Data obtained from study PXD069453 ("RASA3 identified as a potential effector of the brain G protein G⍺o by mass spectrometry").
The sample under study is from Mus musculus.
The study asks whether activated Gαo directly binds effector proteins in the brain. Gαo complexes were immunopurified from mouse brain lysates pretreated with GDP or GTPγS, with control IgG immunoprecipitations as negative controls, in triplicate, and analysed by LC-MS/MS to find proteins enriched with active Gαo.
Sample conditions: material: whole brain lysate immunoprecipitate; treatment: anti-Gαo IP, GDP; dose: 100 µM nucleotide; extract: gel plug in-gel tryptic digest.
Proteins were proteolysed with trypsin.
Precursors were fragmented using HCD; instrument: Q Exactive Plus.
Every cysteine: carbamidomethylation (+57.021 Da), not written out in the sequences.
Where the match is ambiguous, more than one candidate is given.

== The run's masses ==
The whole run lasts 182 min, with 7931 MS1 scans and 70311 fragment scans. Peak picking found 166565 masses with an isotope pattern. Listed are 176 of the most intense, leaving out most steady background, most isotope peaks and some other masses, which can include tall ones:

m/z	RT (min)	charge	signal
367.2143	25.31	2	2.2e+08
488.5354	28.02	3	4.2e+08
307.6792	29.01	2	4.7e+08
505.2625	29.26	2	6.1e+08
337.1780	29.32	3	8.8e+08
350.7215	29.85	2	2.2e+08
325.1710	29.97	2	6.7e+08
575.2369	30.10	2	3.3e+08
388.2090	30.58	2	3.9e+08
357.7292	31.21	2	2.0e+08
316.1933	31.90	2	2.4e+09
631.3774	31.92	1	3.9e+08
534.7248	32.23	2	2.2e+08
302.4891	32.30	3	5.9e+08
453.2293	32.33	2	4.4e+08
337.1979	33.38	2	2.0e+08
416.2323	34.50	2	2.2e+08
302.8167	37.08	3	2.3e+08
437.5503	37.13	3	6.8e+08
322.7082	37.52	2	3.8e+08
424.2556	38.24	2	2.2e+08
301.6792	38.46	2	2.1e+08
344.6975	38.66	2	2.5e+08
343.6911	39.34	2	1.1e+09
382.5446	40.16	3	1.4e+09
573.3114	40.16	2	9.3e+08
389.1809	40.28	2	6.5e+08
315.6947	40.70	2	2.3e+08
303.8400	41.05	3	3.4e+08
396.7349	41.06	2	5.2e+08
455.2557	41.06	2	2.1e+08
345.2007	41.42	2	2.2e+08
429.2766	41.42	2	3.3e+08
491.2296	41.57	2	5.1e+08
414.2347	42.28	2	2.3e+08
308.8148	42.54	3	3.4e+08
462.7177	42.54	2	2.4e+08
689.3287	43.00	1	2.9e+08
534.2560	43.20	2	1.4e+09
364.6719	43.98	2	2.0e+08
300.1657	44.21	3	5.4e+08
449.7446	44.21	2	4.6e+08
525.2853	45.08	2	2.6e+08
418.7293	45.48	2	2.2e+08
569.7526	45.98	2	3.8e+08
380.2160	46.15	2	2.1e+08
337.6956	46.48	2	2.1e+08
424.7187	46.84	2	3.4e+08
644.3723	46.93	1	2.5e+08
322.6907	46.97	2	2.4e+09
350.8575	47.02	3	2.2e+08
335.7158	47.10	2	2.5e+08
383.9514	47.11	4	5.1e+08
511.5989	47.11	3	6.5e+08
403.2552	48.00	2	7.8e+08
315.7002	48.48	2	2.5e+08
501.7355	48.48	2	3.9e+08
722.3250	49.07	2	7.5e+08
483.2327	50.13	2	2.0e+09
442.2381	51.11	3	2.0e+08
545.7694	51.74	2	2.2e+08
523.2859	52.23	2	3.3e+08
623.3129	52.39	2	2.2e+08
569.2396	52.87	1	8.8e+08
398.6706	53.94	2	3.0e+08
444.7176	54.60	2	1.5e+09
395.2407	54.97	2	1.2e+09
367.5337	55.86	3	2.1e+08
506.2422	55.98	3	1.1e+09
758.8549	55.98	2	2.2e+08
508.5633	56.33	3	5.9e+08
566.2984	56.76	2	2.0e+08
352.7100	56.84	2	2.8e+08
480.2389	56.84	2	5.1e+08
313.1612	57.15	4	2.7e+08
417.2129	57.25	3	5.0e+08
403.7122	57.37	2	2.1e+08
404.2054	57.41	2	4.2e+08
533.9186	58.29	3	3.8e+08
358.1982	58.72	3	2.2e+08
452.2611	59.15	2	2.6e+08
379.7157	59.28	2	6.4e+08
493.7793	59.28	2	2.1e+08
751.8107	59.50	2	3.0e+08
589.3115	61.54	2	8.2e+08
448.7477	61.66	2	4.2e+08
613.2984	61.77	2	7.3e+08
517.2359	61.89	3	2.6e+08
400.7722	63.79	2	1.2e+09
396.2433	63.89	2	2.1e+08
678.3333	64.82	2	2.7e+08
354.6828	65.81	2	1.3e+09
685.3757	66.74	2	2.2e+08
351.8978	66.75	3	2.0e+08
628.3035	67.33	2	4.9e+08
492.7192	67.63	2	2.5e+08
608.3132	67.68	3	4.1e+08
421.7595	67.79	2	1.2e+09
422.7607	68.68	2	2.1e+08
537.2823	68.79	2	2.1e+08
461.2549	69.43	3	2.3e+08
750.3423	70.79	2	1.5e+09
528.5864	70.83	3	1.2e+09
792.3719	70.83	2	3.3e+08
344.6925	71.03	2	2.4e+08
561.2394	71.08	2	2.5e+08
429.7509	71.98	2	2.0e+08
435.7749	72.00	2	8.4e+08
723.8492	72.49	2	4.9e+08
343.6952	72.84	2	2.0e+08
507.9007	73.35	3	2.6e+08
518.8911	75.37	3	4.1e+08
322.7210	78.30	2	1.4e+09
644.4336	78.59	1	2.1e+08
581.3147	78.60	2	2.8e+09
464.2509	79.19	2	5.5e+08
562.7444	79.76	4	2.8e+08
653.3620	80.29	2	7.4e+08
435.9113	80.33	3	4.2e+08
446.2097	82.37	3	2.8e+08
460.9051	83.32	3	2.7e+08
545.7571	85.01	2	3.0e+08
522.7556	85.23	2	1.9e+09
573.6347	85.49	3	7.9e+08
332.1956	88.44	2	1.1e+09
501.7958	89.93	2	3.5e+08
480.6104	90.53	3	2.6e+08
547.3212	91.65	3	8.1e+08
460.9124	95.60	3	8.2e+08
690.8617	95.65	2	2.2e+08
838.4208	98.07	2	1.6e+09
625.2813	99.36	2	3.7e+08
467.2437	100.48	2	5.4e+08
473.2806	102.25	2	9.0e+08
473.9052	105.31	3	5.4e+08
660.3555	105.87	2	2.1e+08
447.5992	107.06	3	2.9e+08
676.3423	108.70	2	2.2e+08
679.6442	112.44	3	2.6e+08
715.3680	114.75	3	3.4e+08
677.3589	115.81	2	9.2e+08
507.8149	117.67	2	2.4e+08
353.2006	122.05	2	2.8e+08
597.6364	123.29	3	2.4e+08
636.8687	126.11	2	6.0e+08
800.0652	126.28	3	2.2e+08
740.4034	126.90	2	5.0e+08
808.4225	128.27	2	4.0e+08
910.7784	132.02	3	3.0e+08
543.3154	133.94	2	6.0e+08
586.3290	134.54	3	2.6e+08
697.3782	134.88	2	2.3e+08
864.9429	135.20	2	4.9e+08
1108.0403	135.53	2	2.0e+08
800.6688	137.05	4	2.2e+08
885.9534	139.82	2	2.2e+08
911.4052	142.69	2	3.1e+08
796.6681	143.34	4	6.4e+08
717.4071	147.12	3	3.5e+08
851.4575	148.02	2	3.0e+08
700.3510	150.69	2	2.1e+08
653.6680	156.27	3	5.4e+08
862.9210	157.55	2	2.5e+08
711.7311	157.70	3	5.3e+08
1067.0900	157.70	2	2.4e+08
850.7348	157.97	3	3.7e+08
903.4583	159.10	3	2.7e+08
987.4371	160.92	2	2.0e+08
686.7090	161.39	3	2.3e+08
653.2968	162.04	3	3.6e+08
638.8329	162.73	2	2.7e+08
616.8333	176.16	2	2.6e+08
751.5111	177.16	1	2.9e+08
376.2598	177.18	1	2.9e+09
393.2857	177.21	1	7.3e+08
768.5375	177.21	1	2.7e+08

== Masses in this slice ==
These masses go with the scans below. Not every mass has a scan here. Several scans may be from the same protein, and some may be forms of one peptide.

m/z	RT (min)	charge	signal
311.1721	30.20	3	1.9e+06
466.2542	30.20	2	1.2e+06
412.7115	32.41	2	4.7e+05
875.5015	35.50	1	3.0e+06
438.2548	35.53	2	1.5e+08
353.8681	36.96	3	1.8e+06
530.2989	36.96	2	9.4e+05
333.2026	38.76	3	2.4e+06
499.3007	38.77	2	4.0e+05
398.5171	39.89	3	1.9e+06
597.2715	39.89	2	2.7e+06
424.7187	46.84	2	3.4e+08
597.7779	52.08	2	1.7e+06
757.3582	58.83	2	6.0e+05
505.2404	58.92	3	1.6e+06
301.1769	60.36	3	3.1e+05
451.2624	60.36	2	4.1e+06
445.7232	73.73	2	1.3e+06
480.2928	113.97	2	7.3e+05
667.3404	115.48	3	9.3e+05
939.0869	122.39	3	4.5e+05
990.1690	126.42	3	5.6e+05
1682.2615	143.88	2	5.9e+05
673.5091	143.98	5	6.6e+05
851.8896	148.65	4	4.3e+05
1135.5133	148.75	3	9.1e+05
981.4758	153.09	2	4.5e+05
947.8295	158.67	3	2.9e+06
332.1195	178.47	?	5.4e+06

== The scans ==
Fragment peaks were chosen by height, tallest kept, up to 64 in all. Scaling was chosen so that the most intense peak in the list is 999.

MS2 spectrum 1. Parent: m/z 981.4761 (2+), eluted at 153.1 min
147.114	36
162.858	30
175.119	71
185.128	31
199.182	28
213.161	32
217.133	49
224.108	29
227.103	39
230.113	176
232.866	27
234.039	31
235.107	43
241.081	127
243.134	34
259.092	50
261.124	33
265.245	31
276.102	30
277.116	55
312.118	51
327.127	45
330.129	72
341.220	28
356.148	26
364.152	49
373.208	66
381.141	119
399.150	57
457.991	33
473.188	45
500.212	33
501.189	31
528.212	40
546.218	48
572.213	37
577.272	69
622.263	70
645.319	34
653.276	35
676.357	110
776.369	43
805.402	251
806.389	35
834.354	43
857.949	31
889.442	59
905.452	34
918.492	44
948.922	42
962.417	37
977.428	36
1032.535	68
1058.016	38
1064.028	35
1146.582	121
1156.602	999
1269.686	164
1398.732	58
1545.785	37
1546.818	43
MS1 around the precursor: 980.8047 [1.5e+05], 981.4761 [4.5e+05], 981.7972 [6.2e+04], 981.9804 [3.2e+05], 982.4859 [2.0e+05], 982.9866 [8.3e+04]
Suggested sequence: EEASFELPGLLMQGSPEK 99%
From: Rab11 family-interacting protein 2 (Rab11fip2, G3XA57)
Assignments: y1 147.114; int PE 227.103; int SF 235.107; b2-H2O 241.081; int EL 243.134; b2 259.092; int FE 277.116; b3-H2O 312.118; b3 330.129; int SFE 364.152; y3 373.208; b4-H2O 399.150; b5-H2O 546.218; y6 645.319; y8 889.442; y11 1156.602; y12 1269.686; y13 1398.732; y14 1545.785

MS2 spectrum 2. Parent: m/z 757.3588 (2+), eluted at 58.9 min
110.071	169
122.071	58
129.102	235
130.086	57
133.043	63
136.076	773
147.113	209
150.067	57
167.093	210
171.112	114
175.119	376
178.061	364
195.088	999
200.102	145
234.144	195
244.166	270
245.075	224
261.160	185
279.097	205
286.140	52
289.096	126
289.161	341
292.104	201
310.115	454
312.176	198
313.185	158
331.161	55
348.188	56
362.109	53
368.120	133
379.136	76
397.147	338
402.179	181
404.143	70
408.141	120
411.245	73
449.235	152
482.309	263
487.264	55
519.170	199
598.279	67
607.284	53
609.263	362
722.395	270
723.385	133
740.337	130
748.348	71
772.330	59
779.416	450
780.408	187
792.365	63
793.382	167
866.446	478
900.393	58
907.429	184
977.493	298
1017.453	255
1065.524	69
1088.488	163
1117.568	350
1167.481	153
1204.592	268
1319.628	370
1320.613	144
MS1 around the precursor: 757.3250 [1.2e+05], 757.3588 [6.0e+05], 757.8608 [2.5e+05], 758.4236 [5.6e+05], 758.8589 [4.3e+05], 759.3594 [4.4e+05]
Suggested sequence: GHDSPINAICTNSK 99%
From: Kinesin-like protein KIF21B (Kif21b, Q9QXL1)
Assignments: imm. H 110.071; y1-H2O 129.102; y1-NH3 130.086; imm. C(cam) 133.043; y1 147.113; a2 167.093; b2 195.088; y2 234.144; b3-H2O 292.104; b3 310.115; y3-NH3 331.161; y3 348.188; b4-H2O 379.136; b4 397.147; y4 449.235; b6 607.284; y5 609.263; parent-H2O(2+) 748.348; b8 792.365; y7 793.382; y8 907.429; y10 1117.568; y11 1204.592; y12 1319.628

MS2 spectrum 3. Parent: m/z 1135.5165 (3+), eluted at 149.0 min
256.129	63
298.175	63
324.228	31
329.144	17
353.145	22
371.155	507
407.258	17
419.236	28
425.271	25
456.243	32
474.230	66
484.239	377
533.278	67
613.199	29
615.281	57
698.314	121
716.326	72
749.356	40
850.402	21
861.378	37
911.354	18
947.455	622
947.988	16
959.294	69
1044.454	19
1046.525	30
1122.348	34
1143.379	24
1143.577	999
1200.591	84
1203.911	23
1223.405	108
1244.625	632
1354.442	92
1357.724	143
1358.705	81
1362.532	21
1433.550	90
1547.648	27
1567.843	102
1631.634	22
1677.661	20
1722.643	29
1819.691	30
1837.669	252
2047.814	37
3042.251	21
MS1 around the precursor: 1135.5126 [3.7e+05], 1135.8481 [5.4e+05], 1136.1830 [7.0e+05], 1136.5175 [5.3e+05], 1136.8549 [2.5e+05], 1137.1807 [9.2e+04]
Suggested sequence: [Acetyl]-AAADLMTYCDAHACEDPLITPVPTSENPFR 85%
From: Guanine nucleotide-binding protein G(I)/G(S)/G(O) subunit gamma-3 (Gng3, P63216)
Assignments: b3 256.129; int TPV 298.175; int PLI 324.228; b4-H2O 353.145; b4 371.155; y3 419.236; a5 456.243; y8(2+) 474.230; b5 484.239; y4 533.278; b6 615.281; b7-H2O 698.314; b7 716.326; y6 749.356; y7 850.402; b8-H2O 861.378; y8 947.455; y9 1046.525; y10 1143.577; y11 1244.625; b12 1362.532; y14 1567.843; b15 1722.643; b16 1837.669; b18 2047.814

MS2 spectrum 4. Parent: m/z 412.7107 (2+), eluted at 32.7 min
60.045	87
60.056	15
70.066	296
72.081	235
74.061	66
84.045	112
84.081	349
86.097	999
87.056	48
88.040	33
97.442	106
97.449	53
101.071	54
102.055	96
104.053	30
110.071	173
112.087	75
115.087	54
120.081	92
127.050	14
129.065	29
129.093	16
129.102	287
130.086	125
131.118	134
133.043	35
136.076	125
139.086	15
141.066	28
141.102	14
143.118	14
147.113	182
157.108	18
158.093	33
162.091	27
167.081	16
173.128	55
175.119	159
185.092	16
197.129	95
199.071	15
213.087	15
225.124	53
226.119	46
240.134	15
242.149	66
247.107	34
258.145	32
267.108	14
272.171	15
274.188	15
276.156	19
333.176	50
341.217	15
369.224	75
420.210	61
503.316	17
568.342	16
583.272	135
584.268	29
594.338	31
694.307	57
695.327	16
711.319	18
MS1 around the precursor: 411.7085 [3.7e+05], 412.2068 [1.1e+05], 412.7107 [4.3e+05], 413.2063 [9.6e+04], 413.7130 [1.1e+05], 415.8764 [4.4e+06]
Suggested sequence: LQYSGEK 99%
From: Calsyntenin-3 (Clstn3, Q99JH7)
Assignments: imm. S 60.045; imm. E-H2O 84.045; imm. K-NH3 84.081; imm. L/I 86.097; imm. Q 101.071; imm. E 102.055; y1-H2O 129.102; y1-NH3 130.086; imm. Y 136.076; y1 147.113; b2-NH3 225.124; b2 242.149; y2-H2O 258.145; y2 276.156; y3 333.176; y4 420.210; y5 583.272; y6-NH3 694.307

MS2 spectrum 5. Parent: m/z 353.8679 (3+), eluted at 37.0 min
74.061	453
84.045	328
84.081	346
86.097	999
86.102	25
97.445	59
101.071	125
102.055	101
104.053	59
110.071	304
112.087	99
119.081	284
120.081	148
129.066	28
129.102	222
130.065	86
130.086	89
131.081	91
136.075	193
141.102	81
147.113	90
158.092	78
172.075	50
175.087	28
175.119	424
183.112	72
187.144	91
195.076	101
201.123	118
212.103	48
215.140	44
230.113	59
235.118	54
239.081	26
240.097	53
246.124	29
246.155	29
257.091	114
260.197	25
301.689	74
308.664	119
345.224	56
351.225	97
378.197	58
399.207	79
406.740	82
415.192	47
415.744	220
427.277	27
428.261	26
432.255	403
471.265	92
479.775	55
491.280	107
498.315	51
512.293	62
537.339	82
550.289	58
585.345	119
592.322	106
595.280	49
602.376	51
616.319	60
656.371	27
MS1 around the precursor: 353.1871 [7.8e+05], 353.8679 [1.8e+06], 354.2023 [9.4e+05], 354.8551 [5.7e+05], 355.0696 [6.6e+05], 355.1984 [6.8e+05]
Suggested sequence: TQEVSALRR 99%
From: Kinesin-like protein KIF21B (Kif21b, Q9QXL1)
Assignments: a1 74.061; imm. E-H2O 84.045; imm. L/I 86.097; imm. Q 101.071; imm. E 102.055; imm. R-NH3 112.087; y1-NH3 158.092; y1 175.119; b2-H2O 212.103; b2 230.113; y5(2+) 301.689; y6(2+) 351.225; y7-H2O(2+) 406.740; y7(2+) 415.744; y3-NH3 427.277; int SALR 428.261; y8-NH3(2+) 471.265; y8(2+) 479.775; y4-NH3 498.315; y5-NH3 585.345; y5 602.376

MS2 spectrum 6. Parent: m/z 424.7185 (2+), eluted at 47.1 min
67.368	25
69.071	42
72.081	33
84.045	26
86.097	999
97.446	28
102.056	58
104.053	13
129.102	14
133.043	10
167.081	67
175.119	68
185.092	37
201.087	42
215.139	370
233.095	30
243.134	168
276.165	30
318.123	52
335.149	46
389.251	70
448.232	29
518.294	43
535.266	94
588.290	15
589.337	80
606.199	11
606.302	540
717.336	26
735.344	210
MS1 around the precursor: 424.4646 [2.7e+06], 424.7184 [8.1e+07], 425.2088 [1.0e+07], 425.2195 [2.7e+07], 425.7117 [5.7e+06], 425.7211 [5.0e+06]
Suggested sequence: IEASLCR 99%
From: Guanine nucleotide-binding protein G(I)/G(S)/G(O) subunit gamma-3 (Gng3, P63216)
Assignments: imm. E-H2O 84.045; imm. L/I 86.097; imm. E 102.056; imm. C(cam) 133.043; y1 175.119; int EA 201.087; a2 215.139; b2 243.134; y2-NH3 318.123; y2 335.149; y3 448.232; y4 535.266; y5-H2O 588.290; y5 606.302; y6-H2O 717.336; y6 735.344

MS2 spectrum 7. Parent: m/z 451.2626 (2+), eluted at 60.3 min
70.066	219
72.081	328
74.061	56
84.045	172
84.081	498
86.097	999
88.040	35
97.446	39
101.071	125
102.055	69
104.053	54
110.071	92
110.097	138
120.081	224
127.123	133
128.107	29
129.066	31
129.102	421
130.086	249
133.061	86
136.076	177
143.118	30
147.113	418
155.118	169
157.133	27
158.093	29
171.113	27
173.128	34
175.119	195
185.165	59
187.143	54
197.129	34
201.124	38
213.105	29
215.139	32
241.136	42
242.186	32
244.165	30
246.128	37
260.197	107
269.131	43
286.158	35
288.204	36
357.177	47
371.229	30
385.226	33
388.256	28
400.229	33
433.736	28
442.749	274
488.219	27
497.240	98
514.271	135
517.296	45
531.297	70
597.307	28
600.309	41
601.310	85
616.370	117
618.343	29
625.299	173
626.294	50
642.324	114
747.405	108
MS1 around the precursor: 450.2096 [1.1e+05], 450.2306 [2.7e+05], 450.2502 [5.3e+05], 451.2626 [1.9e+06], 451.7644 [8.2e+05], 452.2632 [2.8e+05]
Suggested sequence: [Delta:H(2)C(2)]-KMVEQLK 90%
From: Guanine nucleotide-binding protein G(I)/G(S)/G(O) subunit gamma-3 (Gng3, P63216)
Assignments: imm. V 72.081; imm. E-H2O 84.045; imm. K-NH3 84.081; imm. L/I 86.097; imm. Q 101.071; imm. E 102.055; imm. M 104.053; a1 127.123; y1-H2O 129.102; y1-NH3 130.086; y1 147.113; b1 155.118; y2-H2O 242.186; y2 260.197; b2-NH3 269.131; b2 286.158; int VEQ 357.177; y3-NH3 371.229; b3 385.226; y3 388.256; parent-NH3(2+) 442.749; int MVEQ 488.219; b4-NH3 497.240; b4 514.271; y4 517.296; y5 616.370; b5-NH3 625.299; b5 642.324; y6 747.405

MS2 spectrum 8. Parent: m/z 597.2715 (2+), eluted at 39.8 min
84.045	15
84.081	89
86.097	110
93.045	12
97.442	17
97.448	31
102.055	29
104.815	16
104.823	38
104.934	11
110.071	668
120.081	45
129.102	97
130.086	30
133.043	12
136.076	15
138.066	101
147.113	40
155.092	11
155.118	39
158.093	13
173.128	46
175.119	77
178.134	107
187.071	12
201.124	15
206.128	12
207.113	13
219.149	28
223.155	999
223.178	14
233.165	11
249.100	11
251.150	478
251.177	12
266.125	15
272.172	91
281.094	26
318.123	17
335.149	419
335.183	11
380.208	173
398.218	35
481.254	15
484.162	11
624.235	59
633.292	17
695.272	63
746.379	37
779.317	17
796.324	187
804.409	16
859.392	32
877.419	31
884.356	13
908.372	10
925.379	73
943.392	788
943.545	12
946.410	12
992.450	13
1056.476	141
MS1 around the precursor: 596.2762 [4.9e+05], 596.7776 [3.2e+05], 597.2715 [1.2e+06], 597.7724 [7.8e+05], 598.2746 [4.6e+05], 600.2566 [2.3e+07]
Suggested sequence: HIFTASSDCR 99%
From: Kinesin-like protein KIF21B (Kif21b, Q9QXL1)
Assignments: imm. L/I 86.097; imm. H 110.071; imm. F 120.081; imm. C(cam) 133.043; y1-NH3 158.093; y1 175.119; a2 223.155; b2 251.150; y2-NH3 318.123; y2 335.149; b3-H2O 380.208; b3 398.218; b4-H2O 481.254; y5 624.235; y6 695.272; y7 796.324; b8 859.392; y8-H2O 925.379; y8 943.392; y9 1056.476

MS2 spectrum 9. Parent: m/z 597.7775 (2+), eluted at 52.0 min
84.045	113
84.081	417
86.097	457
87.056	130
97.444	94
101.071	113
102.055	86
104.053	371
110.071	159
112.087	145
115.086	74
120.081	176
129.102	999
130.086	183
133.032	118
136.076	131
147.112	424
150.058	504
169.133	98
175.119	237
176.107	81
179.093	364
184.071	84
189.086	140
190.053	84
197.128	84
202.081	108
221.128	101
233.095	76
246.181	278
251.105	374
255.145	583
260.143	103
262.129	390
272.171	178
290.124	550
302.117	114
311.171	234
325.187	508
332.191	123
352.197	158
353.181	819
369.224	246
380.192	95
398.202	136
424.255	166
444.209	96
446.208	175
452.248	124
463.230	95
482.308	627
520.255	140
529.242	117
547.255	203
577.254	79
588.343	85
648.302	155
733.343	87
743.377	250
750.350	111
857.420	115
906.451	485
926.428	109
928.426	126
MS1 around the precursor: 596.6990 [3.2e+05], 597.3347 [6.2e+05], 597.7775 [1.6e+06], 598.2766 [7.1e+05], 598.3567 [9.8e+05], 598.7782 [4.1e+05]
Suggested sequence: MKGETPVNSTM 99%
From: Guanine nucleotide-binding protein G(I)/G(S)/G(O) subunit gamma-3 (Gng3, P63216)
Assignments: imm. E-H2O 84.045; imm. K-NH3 84.081; imm. N 87.056; imm. E 102.055; imm. M 104.053; y1 150.058; y2-H2O 233.095; y2 251.105; b2 260.143; b4 446.208; b5-H2O 529.242; b5 547.255; y6 648.302; b7 743.377; b8 857.420

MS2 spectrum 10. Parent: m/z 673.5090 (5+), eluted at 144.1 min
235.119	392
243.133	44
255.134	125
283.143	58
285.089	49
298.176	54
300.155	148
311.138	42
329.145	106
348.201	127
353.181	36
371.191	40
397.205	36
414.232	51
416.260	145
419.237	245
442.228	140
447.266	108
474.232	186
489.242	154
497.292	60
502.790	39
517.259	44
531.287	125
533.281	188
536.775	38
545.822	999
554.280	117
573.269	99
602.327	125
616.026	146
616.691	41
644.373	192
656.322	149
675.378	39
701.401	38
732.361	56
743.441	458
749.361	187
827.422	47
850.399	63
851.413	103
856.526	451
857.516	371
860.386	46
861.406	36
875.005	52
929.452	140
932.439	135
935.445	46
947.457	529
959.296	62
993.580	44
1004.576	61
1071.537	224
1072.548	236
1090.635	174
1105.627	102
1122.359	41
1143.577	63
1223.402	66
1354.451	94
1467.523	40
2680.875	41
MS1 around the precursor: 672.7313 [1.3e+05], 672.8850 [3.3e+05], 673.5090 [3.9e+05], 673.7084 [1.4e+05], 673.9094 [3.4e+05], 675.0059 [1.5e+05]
Suggested sequence: AAADLMTYCDAHACEDPLITPVPTSENPFR via the M+1 peak 90%
From: Guanine nucleotide-binding protein G(I)/G(S)/G(O) subunit gamma-3 (Gng3, P63216)
Assignments: int TPV 298.176; int ADL 300.155; b4-H2O 311.138; b4 329.145; int AADL 371.191; a5 414.232; y3 419.237; b5 442.228; y8(2+) 474.232; y4 533.281; b6 573.269; y6 749.361; y7 850.399; y8-H2O 929.452; y8 947.457; y10 1143.577

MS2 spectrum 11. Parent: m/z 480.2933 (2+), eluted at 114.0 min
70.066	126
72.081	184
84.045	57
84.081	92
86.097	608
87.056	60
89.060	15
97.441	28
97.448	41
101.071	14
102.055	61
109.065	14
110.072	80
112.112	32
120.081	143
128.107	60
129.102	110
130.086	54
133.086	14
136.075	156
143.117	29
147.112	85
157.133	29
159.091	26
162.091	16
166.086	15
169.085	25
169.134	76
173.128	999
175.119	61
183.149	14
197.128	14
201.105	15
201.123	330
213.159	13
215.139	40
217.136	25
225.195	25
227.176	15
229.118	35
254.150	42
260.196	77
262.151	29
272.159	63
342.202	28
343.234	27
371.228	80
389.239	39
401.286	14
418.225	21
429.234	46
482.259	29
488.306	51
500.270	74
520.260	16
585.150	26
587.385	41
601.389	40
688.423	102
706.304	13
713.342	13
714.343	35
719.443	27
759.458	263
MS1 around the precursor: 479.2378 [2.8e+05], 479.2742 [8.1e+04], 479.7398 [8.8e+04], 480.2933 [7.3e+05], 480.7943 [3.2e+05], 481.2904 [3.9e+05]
Suggested sequence: SLASLVEIK 99%
From: Kinesin-like protein KIF21B (Kif21b, Q9QXL1)
Assignments: imm. V 72.081; imm. E-H2O 84.045; imm. K-NH3 84.081; imm. L/I 86.097; imm. E 102.055; y1-H2O 129.102; y1-NH3 130.086; y1 147.112; a2 173.128; b2 201.123; int LV 213.159; int VE 229.118; b3-H2O 254.150; y2 260.196; b3 272.159; int LVE 342.202; y3-H2O 371.228; y3 389.239; int SLVE 429.234; y4 488.306; y5 601.389; y6 688.423; y7 759.458

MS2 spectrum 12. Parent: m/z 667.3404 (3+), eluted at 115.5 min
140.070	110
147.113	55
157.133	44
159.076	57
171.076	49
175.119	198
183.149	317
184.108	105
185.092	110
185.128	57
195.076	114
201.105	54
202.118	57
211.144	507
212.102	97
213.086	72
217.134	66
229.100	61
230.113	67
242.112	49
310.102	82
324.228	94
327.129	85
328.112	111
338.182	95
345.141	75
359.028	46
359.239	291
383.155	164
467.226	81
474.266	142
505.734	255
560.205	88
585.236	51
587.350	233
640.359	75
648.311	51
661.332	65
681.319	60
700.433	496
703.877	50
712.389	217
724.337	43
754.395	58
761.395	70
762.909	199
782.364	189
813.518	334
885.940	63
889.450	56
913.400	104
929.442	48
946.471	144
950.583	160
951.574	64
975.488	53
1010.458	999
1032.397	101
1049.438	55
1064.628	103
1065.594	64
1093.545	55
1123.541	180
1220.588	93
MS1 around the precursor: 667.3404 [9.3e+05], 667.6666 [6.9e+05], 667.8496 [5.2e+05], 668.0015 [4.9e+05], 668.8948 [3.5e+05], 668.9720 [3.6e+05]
Suggested sequence: QTDMTGSSQNHLLLDALR 90%
From: Kinesin-like protein KIF21B (Kif21b, Q9QXL1)
Assignments: int AL-CO 157.133; int TG 159.076; y1 175.119; int AL 185.128; a2 202.118; b2-H2O 212.102; b2-NH3 213.086; b2 230.113; b3-H2O 327.129; b3-NH3 328.112; b3 345.141; y3 359.239; y4 474.266; b5-NH3 560.205; b11-H2O(2+) 585.236; y5 587.350; y11(2+) 640.359; parent-H2O(3+) 661.332; y6 700.433; y13-NH3(2+) 703.877; y13(2+) 712.389; y14-NH3(2+) 754.395; y14(2+) 762.909; y7 813.518; y16(2+) 885.940; y8 950.583; b10-H2O 1032.397; y9 1064.628

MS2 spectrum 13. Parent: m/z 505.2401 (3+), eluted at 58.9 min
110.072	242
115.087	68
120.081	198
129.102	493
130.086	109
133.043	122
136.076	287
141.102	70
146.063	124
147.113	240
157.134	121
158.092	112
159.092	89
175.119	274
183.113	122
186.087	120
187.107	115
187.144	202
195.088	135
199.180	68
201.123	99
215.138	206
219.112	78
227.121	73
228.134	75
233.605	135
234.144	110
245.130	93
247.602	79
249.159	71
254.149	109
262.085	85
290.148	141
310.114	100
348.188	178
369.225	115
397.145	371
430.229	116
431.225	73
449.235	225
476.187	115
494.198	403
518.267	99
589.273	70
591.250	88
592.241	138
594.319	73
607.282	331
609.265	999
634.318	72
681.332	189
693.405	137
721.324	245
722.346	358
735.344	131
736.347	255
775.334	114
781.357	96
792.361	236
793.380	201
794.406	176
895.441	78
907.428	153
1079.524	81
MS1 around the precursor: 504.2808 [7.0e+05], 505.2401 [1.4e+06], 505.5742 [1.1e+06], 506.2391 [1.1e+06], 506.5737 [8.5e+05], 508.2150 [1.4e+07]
The same neutral mass as scan 2, in a different charge state and at about the same time. Shared peaks include that scan's b8, y1, y2, y3, y4, y5, y7 and y8.
Suggested sequence: GHDSPINAICTNSK 99%
From: Kinesin-like protein KIF21B (Kif21b, Q9QXL1)
Assignments: imm. H 110.072; y1-H2O 129.102; y1-NH3 130.086; imm. C(cam) 133.043; y1 147.113; int NA-CO 158.092; int NA 186.087; b2 195.088; int IN 228.134; y2 234.144; b5(2+) 247.602; int CT 262.085; b3 310.114; y3 348.188; b4 397.145; y4-H2O 431.225; y4 449.235; b5-H2O 476.187; b5 494.198; b6-H2O 589.273; y5-H2O 591.250; y5-NH3 592.241; b6 607.282; y5 609.265; b7 721.324; y6 722.346; b8-NH3 775.334; b8 792.361; y7 793.380; y8 907.428

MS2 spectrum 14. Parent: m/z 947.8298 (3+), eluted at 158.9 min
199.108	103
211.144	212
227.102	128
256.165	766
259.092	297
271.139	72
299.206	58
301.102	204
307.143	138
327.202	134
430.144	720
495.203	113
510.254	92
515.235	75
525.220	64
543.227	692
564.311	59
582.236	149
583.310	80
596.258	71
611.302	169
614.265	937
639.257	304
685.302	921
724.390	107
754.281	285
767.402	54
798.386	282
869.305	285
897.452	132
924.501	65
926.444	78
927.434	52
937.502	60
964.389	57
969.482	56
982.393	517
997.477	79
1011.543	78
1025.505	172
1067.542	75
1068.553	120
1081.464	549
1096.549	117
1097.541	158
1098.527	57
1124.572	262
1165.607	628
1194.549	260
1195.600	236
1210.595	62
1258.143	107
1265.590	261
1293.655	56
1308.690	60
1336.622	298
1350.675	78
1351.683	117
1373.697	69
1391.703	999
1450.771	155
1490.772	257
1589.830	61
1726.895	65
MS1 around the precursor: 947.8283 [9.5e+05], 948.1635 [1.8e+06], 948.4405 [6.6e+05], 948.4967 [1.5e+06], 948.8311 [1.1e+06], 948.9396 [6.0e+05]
Suggested sequence: AALAGGTTMIIDHVVPEPGSSLLTSFEK 90%
From: Dihydropyrimidinase-related protein 1 (Crmp1, P97427)
Assignments: b3 256.165; a4 299.206; b4 327.202; y4 510.254; y11(2+) 583.310; y5 611.302; y6 724.390; y8 924.501; y9 1011.543; y10 1068.553; y11 1165.607; y24(2+) 1258.143; y25(2+) 1293.655; y13-H2O 1373.697; y13 1391.703; b15 1450.771; y14 1490.772; y15 1589.830; y16 1726.895

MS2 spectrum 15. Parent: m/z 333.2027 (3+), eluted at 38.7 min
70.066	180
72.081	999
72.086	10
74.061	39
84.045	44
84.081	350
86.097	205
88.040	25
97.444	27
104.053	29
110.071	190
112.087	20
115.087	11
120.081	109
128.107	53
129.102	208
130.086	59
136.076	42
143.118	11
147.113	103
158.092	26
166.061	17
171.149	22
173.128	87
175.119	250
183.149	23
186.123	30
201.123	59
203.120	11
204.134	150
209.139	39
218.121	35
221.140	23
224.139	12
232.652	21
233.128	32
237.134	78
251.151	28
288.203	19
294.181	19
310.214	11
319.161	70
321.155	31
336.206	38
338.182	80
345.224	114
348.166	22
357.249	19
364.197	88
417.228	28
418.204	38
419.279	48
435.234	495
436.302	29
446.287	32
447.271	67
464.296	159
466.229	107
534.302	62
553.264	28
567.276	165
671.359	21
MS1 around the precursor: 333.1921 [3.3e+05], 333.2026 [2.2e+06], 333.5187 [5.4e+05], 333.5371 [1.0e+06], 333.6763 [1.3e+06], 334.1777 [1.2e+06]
Suggested sequence: KVVHVPYR 99%
From: Kinesin-like protein KIF21B (Kif21b, Q9QXL1)
Assignments: imm. P 70.066; imm. V 72.081; imm. K-NH3 84.081; imm. H 110.071; imm. R-NH3 112.087; imm. Y 136.076; y1-NH3 158.092; y1 175.119; int VH-CO 209.139; y3(2+) 218.121; b4-NH3(2+) 224.139; b4(2+) 232.652; int VH 237.134; b3-NH3 310.214; y2-NH3 321.155; y2 338.182; y3-NH3 418.204; y3 435.234; a4 436.302; b4-H2O 446.287; b4-NH3 447.271; b4 464.296; y4 534.302; y5 671.359

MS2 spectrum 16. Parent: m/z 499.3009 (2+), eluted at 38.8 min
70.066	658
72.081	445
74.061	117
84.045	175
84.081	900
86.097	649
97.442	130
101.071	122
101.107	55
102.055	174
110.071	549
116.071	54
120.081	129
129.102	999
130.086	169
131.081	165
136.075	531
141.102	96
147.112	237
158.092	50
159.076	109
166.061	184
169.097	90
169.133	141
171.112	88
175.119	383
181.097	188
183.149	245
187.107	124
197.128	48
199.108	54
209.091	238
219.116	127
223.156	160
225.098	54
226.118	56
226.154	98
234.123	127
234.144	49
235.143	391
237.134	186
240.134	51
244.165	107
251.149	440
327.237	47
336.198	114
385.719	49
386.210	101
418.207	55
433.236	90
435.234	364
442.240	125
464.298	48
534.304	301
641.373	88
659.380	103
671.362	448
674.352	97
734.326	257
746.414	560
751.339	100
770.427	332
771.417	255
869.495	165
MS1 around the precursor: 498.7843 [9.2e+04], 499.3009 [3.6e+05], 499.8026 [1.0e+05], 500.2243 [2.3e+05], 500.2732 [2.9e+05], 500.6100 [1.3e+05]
The same neutral mass as scan 15, in a different charge state and at about the same time. Shared peaks include that scan's b4, y1, y3, y4 and y5.
Suggested sequence: KVVHVPYR 99%
From: Kinesin-like protein KIF21B (Kif21b, Q9QXL1)
Assignments: imm. P 70.066; imm. V 72.081; imm. K-NH3 84.081; a1 101.107; imm. H 110.071; imm. Y 136.075; y1-NH3 158.092; y1 175.119; b3 327.237; y6(2+) 385.719; y3-NH3 418.207; y3 435.234; b4 464.298; y4 534.304; y5 671.362; y6 770.427; y7 869.495

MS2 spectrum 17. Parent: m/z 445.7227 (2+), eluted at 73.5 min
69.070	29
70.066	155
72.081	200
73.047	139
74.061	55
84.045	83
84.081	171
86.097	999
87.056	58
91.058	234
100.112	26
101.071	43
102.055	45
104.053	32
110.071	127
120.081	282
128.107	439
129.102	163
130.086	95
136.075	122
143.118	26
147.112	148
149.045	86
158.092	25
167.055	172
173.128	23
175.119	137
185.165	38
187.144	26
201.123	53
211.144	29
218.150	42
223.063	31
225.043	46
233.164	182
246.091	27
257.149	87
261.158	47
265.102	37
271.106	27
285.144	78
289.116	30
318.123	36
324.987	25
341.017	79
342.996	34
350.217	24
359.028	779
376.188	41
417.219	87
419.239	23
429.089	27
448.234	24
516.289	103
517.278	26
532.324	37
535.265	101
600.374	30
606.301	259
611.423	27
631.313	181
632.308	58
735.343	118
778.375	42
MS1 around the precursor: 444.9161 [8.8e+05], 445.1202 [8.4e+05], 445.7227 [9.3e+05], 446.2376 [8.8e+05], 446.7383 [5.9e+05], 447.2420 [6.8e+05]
Compared with scan 6, the neutral mass is about 42.01 Da heavier. Shared peaks include scan 6's y1, y3, y4, y5 and y6. Moved by the same mass: scan 6's b2 to 285.144.
Suggested sequence: [Acetyl]-IEASLCR 75%
From: Guanine nucleotide-binding protein G(I)/G(S)/G(O) subunit gamma-3 (Gng3, P63216), if the peptide is right
Assignments: imm. E-H2O 84.045; imm. L/I 86.097; imm. E 102.055; a1 128.107; y1-NH3 158.092; y1 175.119; a2 257.149; b2 285.144; y2-NH3 318.123; y3 448.234; y4 535.265; y5 606.301; y6 735.343

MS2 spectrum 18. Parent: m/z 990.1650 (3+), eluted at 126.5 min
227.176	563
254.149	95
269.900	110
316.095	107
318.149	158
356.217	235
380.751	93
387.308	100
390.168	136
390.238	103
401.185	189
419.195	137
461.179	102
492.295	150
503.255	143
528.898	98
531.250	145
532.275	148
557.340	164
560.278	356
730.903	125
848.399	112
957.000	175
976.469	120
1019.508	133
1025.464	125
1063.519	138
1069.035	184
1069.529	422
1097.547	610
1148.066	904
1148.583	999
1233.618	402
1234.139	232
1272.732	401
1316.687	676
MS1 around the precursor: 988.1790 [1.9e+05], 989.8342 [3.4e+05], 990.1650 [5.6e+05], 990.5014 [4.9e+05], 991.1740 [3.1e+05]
Suggested sequence: ILEM[Oxidation]GITGPEGHALSRPEELEAEAVFR via the M+1 peak 35%
From: Dihydropyrimidinase-related protein 1 (Crmp1, P97427), if the peptide is right
Assignments: b2 227.176; int M[Oxidation]GI 318.149; b3 356.217; int LEM[Oxidation] 390.168; int M[Oxidation]GIT 419.195; y4 492.295; b4 503.255; y9(2+) 532.275; b5 560.278; y19(2+) 1069.035; y19(2+) iso1 1069.529; y20(2+) 1097.547; y21(2+) 1148.066; b12-H2O 1233.618

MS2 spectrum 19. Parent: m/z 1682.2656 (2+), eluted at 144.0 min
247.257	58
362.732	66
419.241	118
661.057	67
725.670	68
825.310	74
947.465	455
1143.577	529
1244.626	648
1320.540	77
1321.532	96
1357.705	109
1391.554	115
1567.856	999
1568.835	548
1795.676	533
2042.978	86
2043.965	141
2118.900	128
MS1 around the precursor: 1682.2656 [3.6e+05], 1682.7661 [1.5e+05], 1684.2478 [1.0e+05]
Suggested sequence: AAADLMTYCDAHACEDPLITPVPTSENPFR via the M+1 peak 90%
From: Guanine nucleotide-binding protein G(I)/G(S)/G(O) subunit gamma-3 (Gng3, P63216)
Assignments: y3 419.241; y8 947.465; y10 1143.577; y11 1244.626; b12 1320.540; y12 1357.705; b13 1391.554; y14 1567.856; b16 1795.676; y18 2042.978; y18 iso1 2043.965; b19 2118.900

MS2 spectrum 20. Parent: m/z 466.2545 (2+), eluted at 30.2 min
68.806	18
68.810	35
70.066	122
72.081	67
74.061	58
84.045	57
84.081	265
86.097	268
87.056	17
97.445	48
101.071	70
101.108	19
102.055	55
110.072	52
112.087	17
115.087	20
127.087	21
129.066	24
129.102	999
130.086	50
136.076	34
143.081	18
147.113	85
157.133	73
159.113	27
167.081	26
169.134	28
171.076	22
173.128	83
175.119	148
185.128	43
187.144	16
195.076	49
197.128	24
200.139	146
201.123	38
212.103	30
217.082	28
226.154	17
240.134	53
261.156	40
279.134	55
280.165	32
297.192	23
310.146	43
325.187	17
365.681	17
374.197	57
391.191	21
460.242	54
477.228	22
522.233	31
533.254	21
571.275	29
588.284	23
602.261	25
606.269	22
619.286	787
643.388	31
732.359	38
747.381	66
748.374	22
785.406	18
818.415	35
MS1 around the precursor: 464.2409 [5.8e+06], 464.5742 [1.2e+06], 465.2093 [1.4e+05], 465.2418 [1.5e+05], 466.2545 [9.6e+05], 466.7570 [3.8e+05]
Suggested sequence: LAKPMSER 99%
From: Kinesin-like protein KIF21B (Kif21b, Q9QXL1)
Assignments: imm. P 70.066; imm. E-H2O 84.045; imm. K-NH3 84.081; imm. L/I 86.097; imm. K 101.108; imm. E 102.055; imm. R-NH3 112.087; a2 157.133; y1 175.119; b2 185.128; b4-NH3(2+) 197.128; int AKP 297.192; y5(2+) 310.146; y6-NH3(2+) 365.681; y6(2+) 374.197; y3 391.191; y4 522.233; y5-NH3 602.261; y5 619.286; y6 747.381; y7 818.415

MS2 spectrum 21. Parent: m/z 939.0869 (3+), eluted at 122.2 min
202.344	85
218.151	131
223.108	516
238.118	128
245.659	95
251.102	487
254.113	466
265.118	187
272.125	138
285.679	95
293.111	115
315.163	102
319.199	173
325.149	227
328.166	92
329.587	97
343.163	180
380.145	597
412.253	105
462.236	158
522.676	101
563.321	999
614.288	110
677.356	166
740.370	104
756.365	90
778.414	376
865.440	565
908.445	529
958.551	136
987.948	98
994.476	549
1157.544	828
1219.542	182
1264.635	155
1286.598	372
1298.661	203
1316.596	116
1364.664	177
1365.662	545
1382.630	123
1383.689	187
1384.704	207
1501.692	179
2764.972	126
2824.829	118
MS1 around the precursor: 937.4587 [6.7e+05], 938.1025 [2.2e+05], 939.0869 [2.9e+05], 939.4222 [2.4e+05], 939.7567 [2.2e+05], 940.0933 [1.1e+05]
Suggested sequence: SPSAFSENRQDYFEYESTNPFTAK 99%
From: Rab11 family-interacting protein 2 (Rab11fip2, G3XA57)
Assignments: y2 218.151; b3-H2O 254.113; b3 272.125; y3 319.199; b4-H2O 325.149; b4 343.163; int YES 380.145; y5 563.321; y6 677.356; y7 778.414; y8 865.440; y9 994.476; y10 1157.544; b11 1219.542; y11 1286.598

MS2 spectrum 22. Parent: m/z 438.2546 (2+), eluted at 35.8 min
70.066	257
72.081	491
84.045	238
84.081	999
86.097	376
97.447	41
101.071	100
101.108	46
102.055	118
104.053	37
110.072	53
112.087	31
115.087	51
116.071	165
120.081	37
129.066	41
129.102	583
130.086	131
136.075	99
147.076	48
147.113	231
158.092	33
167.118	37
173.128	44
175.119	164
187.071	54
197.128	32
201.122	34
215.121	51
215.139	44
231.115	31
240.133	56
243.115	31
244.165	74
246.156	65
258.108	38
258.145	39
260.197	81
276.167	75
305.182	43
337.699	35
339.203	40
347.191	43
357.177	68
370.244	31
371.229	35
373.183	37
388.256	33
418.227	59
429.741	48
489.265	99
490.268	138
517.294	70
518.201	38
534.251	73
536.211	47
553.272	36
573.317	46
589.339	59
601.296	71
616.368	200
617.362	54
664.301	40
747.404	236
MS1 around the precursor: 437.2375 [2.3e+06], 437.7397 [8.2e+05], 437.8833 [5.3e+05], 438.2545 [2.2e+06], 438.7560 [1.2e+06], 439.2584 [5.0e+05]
Against scan 7, the neutral mass is about 26.02 Da lighter. Shared peaks include that scan's y1, y2, y3, y4, y5 and y6.
Suggested sequence: KMVEQLK 99%
From: Guanine nucleotide-binding protein G(I)/G(S)/G(O) subunit gamma-3 (Gng3, P63216)
Assignments: imm. V 72.081; imm. E-H2O 84.045; imm. K-NH3 84.081; imm. L/I 86.097; imm. Q 101.071; a1 101.108; imm. E 102.055; imm. M 104.053; y1-H2O 129.102; y1-NH3 130.086; y1 147.113; b2-NH3 243.115; y2 260.197; int VEQ 357.177; y3-H2O 370.244; y3-NH3 371.229; y3 388.256; parent-NH3(2+) 429.741; y4 517.294; y5 616.368; y6 747.404

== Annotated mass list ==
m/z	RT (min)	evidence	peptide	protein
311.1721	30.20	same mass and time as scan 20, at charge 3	LAKPMSER	Kif21b
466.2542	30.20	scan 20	LAKPMSER	Kif21b
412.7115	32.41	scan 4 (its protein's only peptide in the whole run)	LQYSGEK	Clstn3 (rests on one peptide)
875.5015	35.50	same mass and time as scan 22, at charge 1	KMVEQLK	Gng3
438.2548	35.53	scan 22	KMVEQLK	Gng3
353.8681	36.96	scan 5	TQEVSALRR	Kif21b
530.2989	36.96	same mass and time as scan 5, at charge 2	TQEVSALRR	Kif21b
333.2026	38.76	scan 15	KVVHVPYR	Kif21b
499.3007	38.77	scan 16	KVVHVPYR	Kif21b
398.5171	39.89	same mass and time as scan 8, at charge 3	HIFTASSDCR	Kif21b
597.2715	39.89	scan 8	HIFTASSDCR	Kif21b
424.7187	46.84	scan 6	IEASLCR	Gng3
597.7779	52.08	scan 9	MKGETPVNSTM	Gng3
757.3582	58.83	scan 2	GHDSPINAICTNSK	Kif21b
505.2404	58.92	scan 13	GHDSPINAICTNSK	Kif21b
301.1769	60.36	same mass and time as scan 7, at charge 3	[Delta:H(2)C(2)]-KMVEQLK	Gng3
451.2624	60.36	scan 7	[Delta:H(2)C(2)]-KMVEQLK	Gng3
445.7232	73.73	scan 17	[Acetyl]-IEASLCR (uncertain)	Gng3, if the peptide is right
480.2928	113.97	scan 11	SLASLVEIK	Kif21b
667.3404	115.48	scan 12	QTDMTGSSQNHLLLDALR	Kif21b
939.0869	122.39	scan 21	SPSAFSENRQDYFEYESTNPFTAK	Rab11fip2
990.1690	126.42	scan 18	ILEM[Oxidation]GITGPEGHALSRPEELEAEAVFR via the M+1 peak (only a guess)	Crmp1, if the peptide is right
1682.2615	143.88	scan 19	AAADLMTYCDAHACEDPLITPVPTSENPFR via the M+1 peak	Gng3
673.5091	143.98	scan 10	AAADLMTYCDAHACEDPLITPVPTSENPFR via the M+1 peak	Gng3
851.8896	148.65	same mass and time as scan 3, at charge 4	[Acetyl]-AAADLMTYCDAHACEDPLITPVPTSENPFR	Gng3
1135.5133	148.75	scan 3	[Acetyl]-AAADLMTYCDAHACEDPLITPVPTSENPFR	Gng3
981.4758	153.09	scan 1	EEASFELPGLLMQGSPEK	Rab11fip2
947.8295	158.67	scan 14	AALAGGTTMIIDHVVPEPGSSLLTSFEK	Crmp1
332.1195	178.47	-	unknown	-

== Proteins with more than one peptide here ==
- Scans 1 and 21: 2 peptides of Rab11 family-interacting protein 2 (Rab11fip2, G3XA57). These scans cover residues 62-79 and 388-411 of its 512 residues.
- Scans 2, 5, 8, 11, 12, 13, 15, 16 and 20: 7 peptides of Kinesin-like protein KIF21B (Kif21b, Q9QXL1). These scans cover residues 317-324, 817-833, 1065-1082, 1168-1176 and 1587-1610 of its 1668 residues.
- Scans 3, 6, 7, 9, 10, 19 and 22: 4 peptides of Guanine nucleotide-binding protein G(I)/G(S)/G(O) subunit gamma-3 (Gng3, P63216). These scans cover residues 1-11, 18-31 and 37-66 of its 75 residues. Scan 17 may belong here too.